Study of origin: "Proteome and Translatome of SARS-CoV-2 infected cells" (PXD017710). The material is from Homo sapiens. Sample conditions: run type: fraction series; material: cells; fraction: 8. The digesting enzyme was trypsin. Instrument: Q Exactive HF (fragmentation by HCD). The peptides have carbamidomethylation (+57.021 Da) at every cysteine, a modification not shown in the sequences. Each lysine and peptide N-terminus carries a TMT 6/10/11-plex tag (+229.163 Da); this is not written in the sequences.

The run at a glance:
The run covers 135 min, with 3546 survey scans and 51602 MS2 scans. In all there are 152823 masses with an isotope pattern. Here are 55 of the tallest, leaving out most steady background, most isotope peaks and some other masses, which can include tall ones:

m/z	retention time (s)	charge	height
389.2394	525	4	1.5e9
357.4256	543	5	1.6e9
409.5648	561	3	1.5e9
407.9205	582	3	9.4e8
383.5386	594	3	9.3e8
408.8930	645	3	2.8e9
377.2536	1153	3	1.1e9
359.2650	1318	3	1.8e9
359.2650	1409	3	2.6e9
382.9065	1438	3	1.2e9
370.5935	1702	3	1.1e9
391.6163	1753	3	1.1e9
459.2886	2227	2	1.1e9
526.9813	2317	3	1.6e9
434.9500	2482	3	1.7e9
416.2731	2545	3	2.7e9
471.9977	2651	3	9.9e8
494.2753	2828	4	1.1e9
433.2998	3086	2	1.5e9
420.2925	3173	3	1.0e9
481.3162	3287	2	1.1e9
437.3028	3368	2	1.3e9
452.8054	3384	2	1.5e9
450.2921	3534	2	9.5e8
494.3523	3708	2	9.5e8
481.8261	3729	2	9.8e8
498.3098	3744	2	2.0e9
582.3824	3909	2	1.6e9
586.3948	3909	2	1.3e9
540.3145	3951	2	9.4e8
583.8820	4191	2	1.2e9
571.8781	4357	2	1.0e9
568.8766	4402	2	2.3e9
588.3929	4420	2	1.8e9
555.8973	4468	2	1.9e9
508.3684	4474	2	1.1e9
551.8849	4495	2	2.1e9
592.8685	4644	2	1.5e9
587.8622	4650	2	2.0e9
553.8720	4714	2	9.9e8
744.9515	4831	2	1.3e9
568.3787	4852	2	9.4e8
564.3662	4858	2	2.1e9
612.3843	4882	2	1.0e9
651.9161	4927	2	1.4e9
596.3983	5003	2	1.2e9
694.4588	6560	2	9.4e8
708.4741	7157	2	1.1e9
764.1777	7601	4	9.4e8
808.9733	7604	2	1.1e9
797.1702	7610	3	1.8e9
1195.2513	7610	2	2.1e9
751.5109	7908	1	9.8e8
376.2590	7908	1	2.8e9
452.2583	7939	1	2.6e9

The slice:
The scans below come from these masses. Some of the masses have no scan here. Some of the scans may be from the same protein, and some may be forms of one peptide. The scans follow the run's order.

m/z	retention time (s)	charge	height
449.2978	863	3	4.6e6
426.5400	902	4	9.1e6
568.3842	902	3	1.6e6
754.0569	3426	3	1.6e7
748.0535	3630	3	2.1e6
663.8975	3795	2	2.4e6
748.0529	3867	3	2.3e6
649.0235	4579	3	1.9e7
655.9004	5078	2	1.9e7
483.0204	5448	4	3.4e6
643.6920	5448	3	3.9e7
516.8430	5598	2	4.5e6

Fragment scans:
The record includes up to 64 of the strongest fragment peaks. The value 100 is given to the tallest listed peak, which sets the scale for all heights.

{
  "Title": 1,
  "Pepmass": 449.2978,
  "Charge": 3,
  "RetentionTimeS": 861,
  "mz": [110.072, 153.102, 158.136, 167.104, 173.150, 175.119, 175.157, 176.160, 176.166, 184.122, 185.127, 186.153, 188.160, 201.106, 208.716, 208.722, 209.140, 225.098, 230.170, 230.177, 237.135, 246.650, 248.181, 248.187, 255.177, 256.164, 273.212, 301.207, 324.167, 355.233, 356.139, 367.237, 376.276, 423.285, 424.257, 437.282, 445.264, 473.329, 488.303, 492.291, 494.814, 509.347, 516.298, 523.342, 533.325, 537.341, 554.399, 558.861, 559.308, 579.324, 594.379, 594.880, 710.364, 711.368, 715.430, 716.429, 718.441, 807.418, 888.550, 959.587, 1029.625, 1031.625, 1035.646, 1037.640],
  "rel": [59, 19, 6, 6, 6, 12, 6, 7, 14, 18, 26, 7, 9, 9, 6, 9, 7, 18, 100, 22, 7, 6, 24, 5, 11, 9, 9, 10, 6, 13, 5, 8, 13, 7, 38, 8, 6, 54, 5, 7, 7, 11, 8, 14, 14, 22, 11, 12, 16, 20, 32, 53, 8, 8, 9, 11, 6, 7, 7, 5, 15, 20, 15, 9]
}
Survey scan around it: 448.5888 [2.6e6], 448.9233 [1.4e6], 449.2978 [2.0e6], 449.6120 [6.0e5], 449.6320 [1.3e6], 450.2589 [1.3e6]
Annotated peaks:
- 230.170: whole tag
- 473.329: y2
- 523.342: y6^2
- 376.276: y1
- 301.207: b1
- 273.212: a1
- 516.298: b4
- 437.282: b5^2
- 488.303: a4
Candidate: AGGTKPK
Probability: 90%
Also possible: nothing close
Source protein: Histone H1.2 (H1-2, P16403)

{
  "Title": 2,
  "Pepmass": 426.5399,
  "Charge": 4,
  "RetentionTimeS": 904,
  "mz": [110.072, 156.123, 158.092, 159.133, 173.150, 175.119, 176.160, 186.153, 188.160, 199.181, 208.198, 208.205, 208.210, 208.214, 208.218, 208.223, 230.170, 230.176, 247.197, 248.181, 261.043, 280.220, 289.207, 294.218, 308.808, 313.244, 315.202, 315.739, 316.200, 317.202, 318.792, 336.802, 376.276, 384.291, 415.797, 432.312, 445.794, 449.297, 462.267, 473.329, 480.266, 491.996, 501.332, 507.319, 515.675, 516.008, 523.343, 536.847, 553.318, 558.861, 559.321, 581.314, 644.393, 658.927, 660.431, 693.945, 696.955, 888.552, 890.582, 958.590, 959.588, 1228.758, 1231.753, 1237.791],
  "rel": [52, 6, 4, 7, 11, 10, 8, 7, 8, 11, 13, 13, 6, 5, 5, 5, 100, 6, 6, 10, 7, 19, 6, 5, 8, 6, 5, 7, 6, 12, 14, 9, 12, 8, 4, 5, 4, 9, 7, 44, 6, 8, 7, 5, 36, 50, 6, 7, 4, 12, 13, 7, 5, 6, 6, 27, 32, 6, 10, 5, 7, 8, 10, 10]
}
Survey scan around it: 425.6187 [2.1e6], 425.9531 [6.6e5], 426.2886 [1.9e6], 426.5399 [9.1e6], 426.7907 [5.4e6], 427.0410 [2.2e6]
Against scan 1, the neutral mass is about 357.26 Da heavier. Shared peaks include scan 1's y1, y2 and y6^2.
Annotated peaks:
- 230.170: whole tag
- 473.329: y2
- 376.276: y1
- 558.861: y7^2
- 523.343: y6^2
- 294.218: b1^2
- 415.797: y3^2
Candidate: KAGGTKPK
Probability: 90%
Also possible: nothing close
Source protein: Histone H1.2 (H1-2, P16403)

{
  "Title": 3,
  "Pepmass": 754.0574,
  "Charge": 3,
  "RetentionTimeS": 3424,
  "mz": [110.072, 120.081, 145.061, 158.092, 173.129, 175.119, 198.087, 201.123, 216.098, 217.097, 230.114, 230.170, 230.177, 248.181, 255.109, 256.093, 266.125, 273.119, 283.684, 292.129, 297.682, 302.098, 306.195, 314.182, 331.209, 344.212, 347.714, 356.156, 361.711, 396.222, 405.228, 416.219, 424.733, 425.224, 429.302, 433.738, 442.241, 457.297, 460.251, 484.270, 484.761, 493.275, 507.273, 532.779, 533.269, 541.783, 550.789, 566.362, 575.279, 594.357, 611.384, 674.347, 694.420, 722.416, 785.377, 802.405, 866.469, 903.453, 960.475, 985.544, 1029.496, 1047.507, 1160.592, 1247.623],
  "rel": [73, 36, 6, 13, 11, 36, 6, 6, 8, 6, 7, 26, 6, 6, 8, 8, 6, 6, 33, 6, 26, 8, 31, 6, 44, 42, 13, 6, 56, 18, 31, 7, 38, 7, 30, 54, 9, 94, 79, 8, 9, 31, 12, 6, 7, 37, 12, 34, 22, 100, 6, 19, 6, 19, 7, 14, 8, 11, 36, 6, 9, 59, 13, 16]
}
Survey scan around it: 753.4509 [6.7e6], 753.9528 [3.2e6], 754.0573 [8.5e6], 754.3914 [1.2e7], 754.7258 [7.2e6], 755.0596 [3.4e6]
Annotated peaks:
- 594.357: b3
- 457.297: b2
- 460.251: y4
- 110.072: imm(H)
- 1047.507: y10
- 361.711: b4^2
- 433.738: b6^2
- 331.209: y3
- 344.212: b1
- 424.733: b6-18^2
- 541.783: b8-18^2
- 960.475: y9
- 175.119: y1
- 120.081: imm(F)
- 566.362: a3
- 405.228: b5^2
- 429.302: a2
- 297.682: b3^2
- 230.170: whole tag
- 575.279: y5
- 722.416: b4
- 674.347: y6
- 396.222: b5-18^2
- 1247.623: y12
- 802.405: y7
- 158.092: y1-17
- 1160.592: y11
- 550.789: b8^2
- 507.273: b7^2
- 173.129: int(SL-28)
- 903.453: y8
- 1029.496: y10-18
- 442.241: y4-18
- 302.098: int(DEG)
- 866.469: b6
- 255.109: int(QSG-18)
- 216.098: int(QS)
- 425.224: b6-17^2
- 785.377: y7-17
- 230.114: int(TQ)
- 694.420: a4
- 198.087: int(QS-18)
- 314.182: y3-17
- 145.061: int(SG)
- 266.125: int(HQ)
- 273.119: int(QSG)
- 292.129: int(SGF)
- 201.123: int(SL)
Candidate: NLHQSGFSLSGTQVDEGVR
Probability: 99%
Also possible: nothing close
Source protein: Dihydropyrimidinase-related protein 3 (DPYSL3, Q14195)

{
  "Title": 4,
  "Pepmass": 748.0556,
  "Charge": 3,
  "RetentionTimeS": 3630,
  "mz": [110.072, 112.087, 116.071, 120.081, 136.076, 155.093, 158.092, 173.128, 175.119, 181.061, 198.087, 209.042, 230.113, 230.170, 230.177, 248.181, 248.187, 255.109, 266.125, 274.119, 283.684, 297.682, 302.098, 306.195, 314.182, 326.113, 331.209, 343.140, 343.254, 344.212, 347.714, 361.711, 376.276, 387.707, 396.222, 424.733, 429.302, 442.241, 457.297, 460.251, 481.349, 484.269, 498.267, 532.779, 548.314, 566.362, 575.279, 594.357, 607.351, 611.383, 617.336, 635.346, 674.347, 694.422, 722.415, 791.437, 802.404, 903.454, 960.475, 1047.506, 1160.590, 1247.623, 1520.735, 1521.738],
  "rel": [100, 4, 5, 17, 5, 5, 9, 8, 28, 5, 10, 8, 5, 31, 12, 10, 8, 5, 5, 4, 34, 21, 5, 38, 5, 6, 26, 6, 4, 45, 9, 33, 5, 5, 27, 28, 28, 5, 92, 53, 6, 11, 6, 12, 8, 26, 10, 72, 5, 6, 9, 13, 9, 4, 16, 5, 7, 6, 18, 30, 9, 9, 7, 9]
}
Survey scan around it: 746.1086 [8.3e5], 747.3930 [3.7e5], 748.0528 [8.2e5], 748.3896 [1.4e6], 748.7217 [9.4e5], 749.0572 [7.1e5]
Compared with scan 3, this peptide measures about 18.01 Da lighter. Recurring here: scan 3's y5, y6, y7, y8, y9, y10, y11 and y12. Moved by the same mass, divided by the ion's charge: scan 3's b5^2 to 396.222, b6^2 to 424.733, b7^2 to 498.267.
Annotated peaks:
- 110.072: imm(H)
- 457.297: b2
- 594.357: b3
- 460.251: y4
- 344.212: b1
- 361.711: b4^2
- 230.170: whole tag
- 1047.506: y10
- 424.733: b6^2
- 175.119: y1
- 429.302: a2
- 396.222: b5^2
- 331.209: y3
- 566.362: a3
- 297.682: b3^2
- 960.475: y9
- 120.081: imm(F)
- 722.415: b4
- 532.779: b8-18^2
- 198.087: int(QS[Dehydrated])
- 575.279: y5
- 1521.738: y15 iso1
- 1247.623: y12
- 1160.590: y11
- 158.092: y1-17
- 674.347: y6
- 1520.735: y15
- 802.404: y7
- 498.267: b7^2
- 903.454: y8
- 255.109: int(QS[Dehydrated]G)
- 302.098: int(DEG)
- 442.241: y4-18
- 230.113: int(TQ)
- 387.707: b5-17^2
- 791.437: b5
- 314.182: y3-17
- 266.125: int(HQ)
- 112.087: imm(R-17)
- 274.119: int(S[Dehydrated]GF)
- 694.422: a4
Candidate: NLHQS[Dehydrated]GFSLSGTQVDEGVR
Probability: 90%
Also possible: nothing close
Source protein: Dihydropyrimidinase-related protein 3 (DPYSL3, Q14195)

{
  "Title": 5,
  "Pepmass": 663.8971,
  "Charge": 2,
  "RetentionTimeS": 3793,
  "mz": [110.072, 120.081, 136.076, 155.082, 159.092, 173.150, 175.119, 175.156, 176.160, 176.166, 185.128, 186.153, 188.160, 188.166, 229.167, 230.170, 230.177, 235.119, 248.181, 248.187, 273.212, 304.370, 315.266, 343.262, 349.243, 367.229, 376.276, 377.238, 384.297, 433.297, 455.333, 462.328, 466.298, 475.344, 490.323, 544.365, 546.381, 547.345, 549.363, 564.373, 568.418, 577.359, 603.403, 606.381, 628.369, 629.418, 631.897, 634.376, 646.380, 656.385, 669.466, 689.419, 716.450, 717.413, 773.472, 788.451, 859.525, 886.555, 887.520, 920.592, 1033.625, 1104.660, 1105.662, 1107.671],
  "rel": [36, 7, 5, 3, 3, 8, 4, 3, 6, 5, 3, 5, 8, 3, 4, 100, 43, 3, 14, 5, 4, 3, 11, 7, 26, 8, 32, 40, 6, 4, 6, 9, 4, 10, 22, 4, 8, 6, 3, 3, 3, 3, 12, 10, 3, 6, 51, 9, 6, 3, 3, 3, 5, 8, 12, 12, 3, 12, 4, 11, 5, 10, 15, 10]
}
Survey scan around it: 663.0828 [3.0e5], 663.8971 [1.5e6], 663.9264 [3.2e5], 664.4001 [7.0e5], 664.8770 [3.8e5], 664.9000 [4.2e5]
Annotated peaks:
- 230.170: whole tag
- 631.897: p-64^2
- 377.238: b1
- 376.276: y1
- 349.243: a1
- 490.323: b2
- 773.472: y6-64
- 788.451: b6-64
- 886.555: y7-64
- 475.344: y2
- 606.381: a4
- 462.328: a2
- 634.376: b4
- 546.381: y3
- 717.413: b5-64
- 120.081: imm(F)
- 547.345: b3
- 629.418: y4-64
- 716.450: y5-64
- 887.520: b7-64
Candidate: FLGSM[Oxidation]AVK
Probability: 99%
Also possible: nothing close
Source protein: DCC-interacting protein 13-beta (APPL2, Q8NEU8)

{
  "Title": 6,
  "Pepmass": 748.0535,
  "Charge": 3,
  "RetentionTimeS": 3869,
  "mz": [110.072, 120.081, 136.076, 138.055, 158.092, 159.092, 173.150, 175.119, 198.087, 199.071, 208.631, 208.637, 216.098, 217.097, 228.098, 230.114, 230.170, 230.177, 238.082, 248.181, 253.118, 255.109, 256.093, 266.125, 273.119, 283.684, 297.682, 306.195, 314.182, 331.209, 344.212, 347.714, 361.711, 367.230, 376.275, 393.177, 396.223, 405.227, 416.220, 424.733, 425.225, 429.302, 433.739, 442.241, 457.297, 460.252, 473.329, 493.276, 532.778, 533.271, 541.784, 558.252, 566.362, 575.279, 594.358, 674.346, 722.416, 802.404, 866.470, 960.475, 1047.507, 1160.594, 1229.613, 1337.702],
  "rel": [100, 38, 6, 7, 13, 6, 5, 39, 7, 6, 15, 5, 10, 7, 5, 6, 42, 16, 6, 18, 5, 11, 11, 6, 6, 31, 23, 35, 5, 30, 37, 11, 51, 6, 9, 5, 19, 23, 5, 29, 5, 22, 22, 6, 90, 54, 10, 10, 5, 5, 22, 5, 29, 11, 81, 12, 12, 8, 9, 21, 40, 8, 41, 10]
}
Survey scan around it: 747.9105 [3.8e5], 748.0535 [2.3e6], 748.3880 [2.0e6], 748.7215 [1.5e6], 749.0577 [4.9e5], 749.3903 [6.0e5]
The same precursor as scan 4, but 4 min later. A modification may sit on another residue here, which would move the fragments between the two sites. Recurring here: that scan's y3, y4, y5, y6, y7, y9, y10 and y11.
Annotated peaks:
- 110.072: imm(H)
- 457.297: b2
- 594.358: b3
- 460.252: y4
- 361.711: b4^2
- 230.170: whole tag
- 1229.613: y12
- 1047.507: y10
- 175.119: y1
- 120.081: imm(F)
- 344.212: b1
- 331.209: y3
- 566.362: a3
- 424.733: b6-18^2
- 297.682: b3^2
- 405.227: b5^2
- 429.302: a2
- 433.739: b6^2
- 541.784: b8^2
- 960.475: y9
- 396.223: b5-18^2
- 158.092: y1-17
- 674.346: y6
- 722.416: b4
- 575.279: y5
- 255.109: int(QSG-18)
- 216.098: int(QS)
- 866.470: b6
- 1160.594: y11
- 802.404: y7
- 198.087: int(QS-18)
- 217.097: int(FS[Dehydrated])
- 273.119: int(QSG)
- 442.241: y4-18
- 266.125: int(HQ)
- 230.114: int(TQ)
- 314.182: y3-17
- 425.225: b6-17^2
- 533.271: b8-17^2
- 532.778: b8-18^2
- 558.252: y5-17
Candidate: NLHQSGFS[Dehydrated]LSGTQVDEGVR
Probability: 90%
Also possible: nothing close
Source protein: Dihydropyrimidinase-related protein 3 (DPYSL3, Q14195)

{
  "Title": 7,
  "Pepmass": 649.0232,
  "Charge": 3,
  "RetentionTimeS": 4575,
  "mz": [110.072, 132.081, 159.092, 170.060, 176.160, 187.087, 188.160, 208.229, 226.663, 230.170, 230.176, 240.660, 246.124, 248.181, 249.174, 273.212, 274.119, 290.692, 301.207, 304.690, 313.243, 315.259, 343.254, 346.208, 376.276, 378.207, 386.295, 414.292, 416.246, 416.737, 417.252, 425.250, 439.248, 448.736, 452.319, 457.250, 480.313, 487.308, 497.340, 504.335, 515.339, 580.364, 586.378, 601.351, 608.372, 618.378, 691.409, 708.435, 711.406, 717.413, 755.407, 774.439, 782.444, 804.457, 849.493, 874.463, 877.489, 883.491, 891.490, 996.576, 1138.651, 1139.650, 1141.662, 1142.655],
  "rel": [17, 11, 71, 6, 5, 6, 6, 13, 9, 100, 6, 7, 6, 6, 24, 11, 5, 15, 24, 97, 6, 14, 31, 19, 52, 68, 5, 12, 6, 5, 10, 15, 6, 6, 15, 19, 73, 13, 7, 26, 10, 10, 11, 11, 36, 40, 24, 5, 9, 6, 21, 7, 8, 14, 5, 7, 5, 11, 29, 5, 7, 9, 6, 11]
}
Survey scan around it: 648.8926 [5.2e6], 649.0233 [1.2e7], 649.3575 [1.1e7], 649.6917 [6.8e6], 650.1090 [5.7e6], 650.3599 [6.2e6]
Annotated peaks:
- 230.170: whole tag
- 304.690: b3^2
- 480.313: b2
- 159.092: imm(W)
- 378.207: b4^2
- 376.276: y1
- 618.378: y3
- 608.372: b3
- 343.254: b1
- 891.490: y5
- 504.335: y2
- 691.409: b4-64
- 755.407: b4
- 110.072: imm(H)
- 452.319: a2
- 315.259: a1
- 804.457: y4
- 487.308: y2-17
- 601.351: y3-17
- 874.463: y5-17
- 240.660: b2^2
- 246.124: int(SW-28)
- 877.489: b5-64
- 274.119: int(SW)
Candidate: LHQM[Oxidation]WLSWNQK
Probability: 99%
Also possible: nothing close
Source protein: Perilipin-3 (PLIN3, O60664)
Apparently also in the isolation window: AITAMGFK (2+, m/z 648.89): b2 414.292, b3 515.339, y3 580.364, b4 586.378, y4 711.406, b5 717.413, b6 774.439, y5 782.444, y6 883.491, y7 996.576

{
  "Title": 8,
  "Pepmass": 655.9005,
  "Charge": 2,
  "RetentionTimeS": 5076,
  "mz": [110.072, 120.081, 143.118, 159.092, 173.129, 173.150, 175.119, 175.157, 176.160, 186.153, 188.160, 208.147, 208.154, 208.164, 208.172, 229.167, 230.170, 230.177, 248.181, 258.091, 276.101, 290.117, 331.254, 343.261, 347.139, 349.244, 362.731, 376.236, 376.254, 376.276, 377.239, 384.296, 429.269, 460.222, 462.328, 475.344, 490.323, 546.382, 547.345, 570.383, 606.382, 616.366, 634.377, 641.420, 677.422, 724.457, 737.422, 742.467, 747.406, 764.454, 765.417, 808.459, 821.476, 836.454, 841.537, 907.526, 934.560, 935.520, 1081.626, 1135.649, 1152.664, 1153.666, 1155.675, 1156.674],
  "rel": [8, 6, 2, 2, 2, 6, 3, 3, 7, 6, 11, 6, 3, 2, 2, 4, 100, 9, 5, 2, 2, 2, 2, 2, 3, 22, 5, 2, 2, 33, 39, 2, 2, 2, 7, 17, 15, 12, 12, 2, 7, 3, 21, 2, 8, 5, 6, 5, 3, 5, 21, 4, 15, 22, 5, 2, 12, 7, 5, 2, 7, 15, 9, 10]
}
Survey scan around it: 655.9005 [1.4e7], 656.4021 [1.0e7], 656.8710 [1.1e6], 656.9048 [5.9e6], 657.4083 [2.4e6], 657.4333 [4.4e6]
Compared with scan 5, the neutral mass is about 15.99 Da lighter. The peaks in common include that scan's b1, b2, b3, b4, y1, y2 and y3.
Annotated peaks:
- 230.170: whole tag
- 377.239: b1
- 376.276: y1
- 836.454: b6
- 349.244: a1
- 765.417: b5
- 634.377: b4
- 475.344: y2
- 821.476: y6
- 490.323: b2
- 547.345: b3
- 546.382: y3
- 934.560: y7
- 677.422: y4
- 935.520: b7
- 462.328: a2
- 606.382: a4
- 737.422: a5
- 120.081: imm(F)
- 764.454: y5
- 808.459: a6
- 747.406: b5-18
- 347.139: int(GSMA)
- 616.366: b4-18
- 258.091: int(GSM-18)
- 907.526: a7
- 276.101: int(GSM)
- 290.117: int(SMA)
Candidate: FLGSMAVK
Probability: 99%
Also possible: nothing close
Source protein: DCC-interacting protein 13-beta (APPL2, Q8NEU8)

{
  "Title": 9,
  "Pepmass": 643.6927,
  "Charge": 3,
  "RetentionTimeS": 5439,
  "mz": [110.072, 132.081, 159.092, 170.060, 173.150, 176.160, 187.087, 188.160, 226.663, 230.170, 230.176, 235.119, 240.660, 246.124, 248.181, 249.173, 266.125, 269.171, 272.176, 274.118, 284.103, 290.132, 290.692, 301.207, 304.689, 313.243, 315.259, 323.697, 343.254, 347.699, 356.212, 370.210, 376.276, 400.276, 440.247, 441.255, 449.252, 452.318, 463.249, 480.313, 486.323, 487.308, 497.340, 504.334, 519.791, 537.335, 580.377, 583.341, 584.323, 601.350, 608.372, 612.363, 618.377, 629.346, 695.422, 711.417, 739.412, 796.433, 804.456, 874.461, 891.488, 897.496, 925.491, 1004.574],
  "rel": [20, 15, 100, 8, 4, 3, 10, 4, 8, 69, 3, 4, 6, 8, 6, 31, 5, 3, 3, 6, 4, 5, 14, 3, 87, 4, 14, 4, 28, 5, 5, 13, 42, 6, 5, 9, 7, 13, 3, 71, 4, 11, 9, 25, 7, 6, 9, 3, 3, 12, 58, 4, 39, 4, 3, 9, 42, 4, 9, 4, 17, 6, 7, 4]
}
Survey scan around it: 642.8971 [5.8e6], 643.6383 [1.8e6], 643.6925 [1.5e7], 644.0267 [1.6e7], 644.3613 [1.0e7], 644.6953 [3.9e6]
Compared with scan 7, this peptide measures about 15.99 Da lighter. Recurring here: that scan's b2^2, b3, b3^2, y1, y2, y3, y4 and y5. Moved by the same mass, divided by the ion's charge: that scan's b4 to 739.412, b4^2 to 370.210.
Annotated peaks:
- 159.092: imm(W)
- 304.689: b3^2
- 480.313: b2
- 230.170: whole tag
- 608.372: b3
- 376.276: y1
- 739.412: b4
- 618.377: y3
- 343.254: b1
- 504.334: y2
- 110.072: imm(H)
- 891.488: y5
- 315.259: a1
- 370.210: b4^2
- 452.318: a2
- 601.350: y3-17
- 487.308: y2-17
- 804.456: y4
- 711.417: a4
- 580.377: a3
- 246.124: int(SW-28)
- 925.491: b5
- 519.791: b6^2
- 897.496: a5
- 240.660: b2^2
- 274.118: int(SW)
- 266.125: int(HQ)
- 874.461: y5-17
- 486.323: y2-18
- 1004.574: y6
- 463.249: b5^2
Candidate: LHQMWLSWNQK
Probability: 99%
Also possible: nothing close
Source protein: Perilipin-3 (PLIN3, O60664)

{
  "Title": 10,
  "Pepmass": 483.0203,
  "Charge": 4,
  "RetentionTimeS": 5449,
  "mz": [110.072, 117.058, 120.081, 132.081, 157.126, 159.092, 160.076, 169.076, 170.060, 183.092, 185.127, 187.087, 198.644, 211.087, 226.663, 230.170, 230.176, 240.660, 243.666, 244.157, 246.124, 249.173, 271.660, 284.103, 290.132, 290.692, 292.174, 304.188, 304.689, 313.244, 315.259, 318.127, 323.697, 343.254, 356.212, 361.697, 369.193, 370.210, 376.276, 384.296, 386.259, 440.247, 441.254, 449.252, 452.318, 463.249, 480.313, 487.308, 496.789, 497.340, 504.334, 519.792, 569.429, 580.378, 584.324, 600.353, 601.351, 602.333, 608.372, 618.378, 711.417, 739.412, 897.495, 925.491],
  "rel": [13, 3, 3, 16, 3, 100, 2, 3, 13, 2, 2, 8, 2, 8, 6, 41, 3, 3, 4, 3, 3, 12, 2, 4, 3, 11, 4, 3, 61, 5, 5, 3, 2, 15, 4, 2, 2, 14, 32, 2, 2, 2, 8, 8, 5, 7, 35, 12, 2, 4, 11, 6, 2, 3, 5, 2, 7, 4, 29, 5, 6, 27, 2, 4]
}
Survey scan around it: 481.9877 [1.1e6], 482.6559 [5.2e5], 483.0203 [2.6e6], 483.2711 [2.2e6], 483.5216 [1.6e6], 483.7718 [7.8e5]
The same neutral mass as scan 9, at another charge and at about the same time. Recurring here: scan 9's b4, b4^2, b5, b5^2, b6^2, y1, y2 and y3.
Annotated peaks:
- 159.092: imm(W)
- 304.689: b3^2
- 230.170: whole tag
- 480.313: b2
- 376.276: y1
- 608.372: b3
- 739.412: b4
- 343.254: b1
- 370.210: b4^2
- 110.072: imm(H)
- 487.308: y2-17
- 504.334: y2
- 601.351: y3-17
- 463.249: b5^2
- 711.417: a4
- 519.792: b6^2
- 452.318: a2
- 315.259: a1
- 618.378: y3
- 925.491: b5
- 580.378: a3
- 290.132: int(MW-28)
- 244.157: y2-17^2
- 240.660: b2^2
- 318.127: int(MW)
- 361.697: b4-17^2
- 897.495: a5
Candidate: LHQMWLSWNQK
Probability: 99%
Also possible: nothing close
Source protein: Perilipin-3 (PLIN3, O60664)

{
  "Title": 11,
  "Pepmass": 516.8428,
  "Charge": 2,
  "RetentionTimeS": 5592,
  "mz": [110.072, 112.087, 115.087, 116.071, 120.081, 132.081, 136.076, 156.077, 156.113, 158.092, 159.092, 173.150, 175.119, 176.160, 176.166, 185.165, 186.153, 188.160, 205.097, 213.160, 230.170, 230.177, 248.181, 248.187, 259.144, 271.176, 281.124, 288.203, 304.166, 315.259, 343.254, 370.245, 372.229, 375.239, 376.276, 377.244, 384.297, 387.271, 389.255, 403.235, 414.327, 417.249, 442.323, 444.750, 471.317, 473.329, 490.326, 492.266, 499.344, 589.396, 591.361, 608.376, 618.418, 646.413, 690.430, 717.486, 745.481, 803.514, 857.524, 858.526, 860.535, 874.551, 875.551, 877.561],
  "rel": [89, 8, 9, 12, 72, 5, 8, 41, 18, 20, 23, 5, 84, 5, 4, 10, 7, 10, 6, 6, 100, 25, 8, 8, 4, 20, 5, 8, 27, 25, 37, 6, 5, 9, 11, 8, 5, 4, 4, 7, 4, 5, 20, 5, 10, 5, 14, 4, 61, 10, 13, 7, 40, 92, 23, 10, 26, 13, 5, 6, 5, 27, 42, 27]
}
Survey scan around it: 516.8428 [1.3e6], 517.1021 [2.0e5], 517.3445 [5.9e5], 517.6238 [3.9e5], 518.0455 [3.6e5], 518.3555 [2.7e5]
Annotated peaks:
- 230.170: whole tag
- 646.413: b4
- 175.119: y1
- 120.081: imm(F)
- 499.344: b3
- 618.418: a4
- 343.254: b1
- 304.166: int(VGF)
- 745.481: b5
- 315.259: a1
- 690.430: y6
- 271.176: y2-17
- 158.092: y1-17
- 442.323: b2
- 591.361: y5
- 717.486: a5
- 185.165: int(VI-28)
- 288.203: y2
- 112.087: imm(R-17)
- 403.235: int(VGFV)
- 205.097: int(GF)
- 370.245: y3-17
- 213.160: int(VI)
- 417.249: int(GFVI)
- 414.327: a2
- 387.271: y3
Candidate: LVGFVIR
Probability: 80%
Also possible: LVGFVLR (prob. 20%)
Mass alone cannot separate the I and L versions.
Source protein: DCC-interacting protein 13-beta (APPL2, Q8NEU8) (or a close relative)

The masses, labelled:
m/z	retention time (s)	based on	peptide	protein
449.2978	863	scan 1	AGGTKPK	H1-2
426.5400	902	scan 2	KAGGTKPK	H1-2
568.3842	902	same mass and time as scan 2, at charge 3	KAGGTKPK	H1-2
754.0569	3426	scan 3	NLHQSGFSLSGTQVDEGVR	DPYSL3
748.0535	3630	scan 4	NLHQS[Dehydrated]GFSLSGTQVDEGVR	DPYSL3
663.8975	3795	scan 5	FLGSM[Oxidation]AVK	APPL2
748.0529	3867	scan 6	NLHQSGFS[Dehydrated]LSGTQVDEGVR	DPYSL3
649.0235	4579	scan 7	LHQM[Oxidation]WLSWNQK	PLIN3
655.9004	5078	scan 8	FLGSMAVK	APPL2
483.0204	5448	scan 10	LHQMWLSWNQK	PLIN3
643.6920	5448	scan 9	LHQMWLSWNQK	PLIN3
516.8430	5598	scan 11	LVGFVIR (I or L uncertain)	APPL2 (or a close relative)

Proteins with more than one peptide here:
- Scans 1 and 2: 2 peptides of Histone H1.2 (H1-2, P16403). These scans cover residues 122-129 of its 213 residues.
- Scans 5, 8 and 11: 2 peptides of DCC-interacting protein 13-beta (APPL2, Q8NEU8). These scans cover residues 498-505 and 575-581 of its 664 residues. 1 of the peptides could also come from a close relative.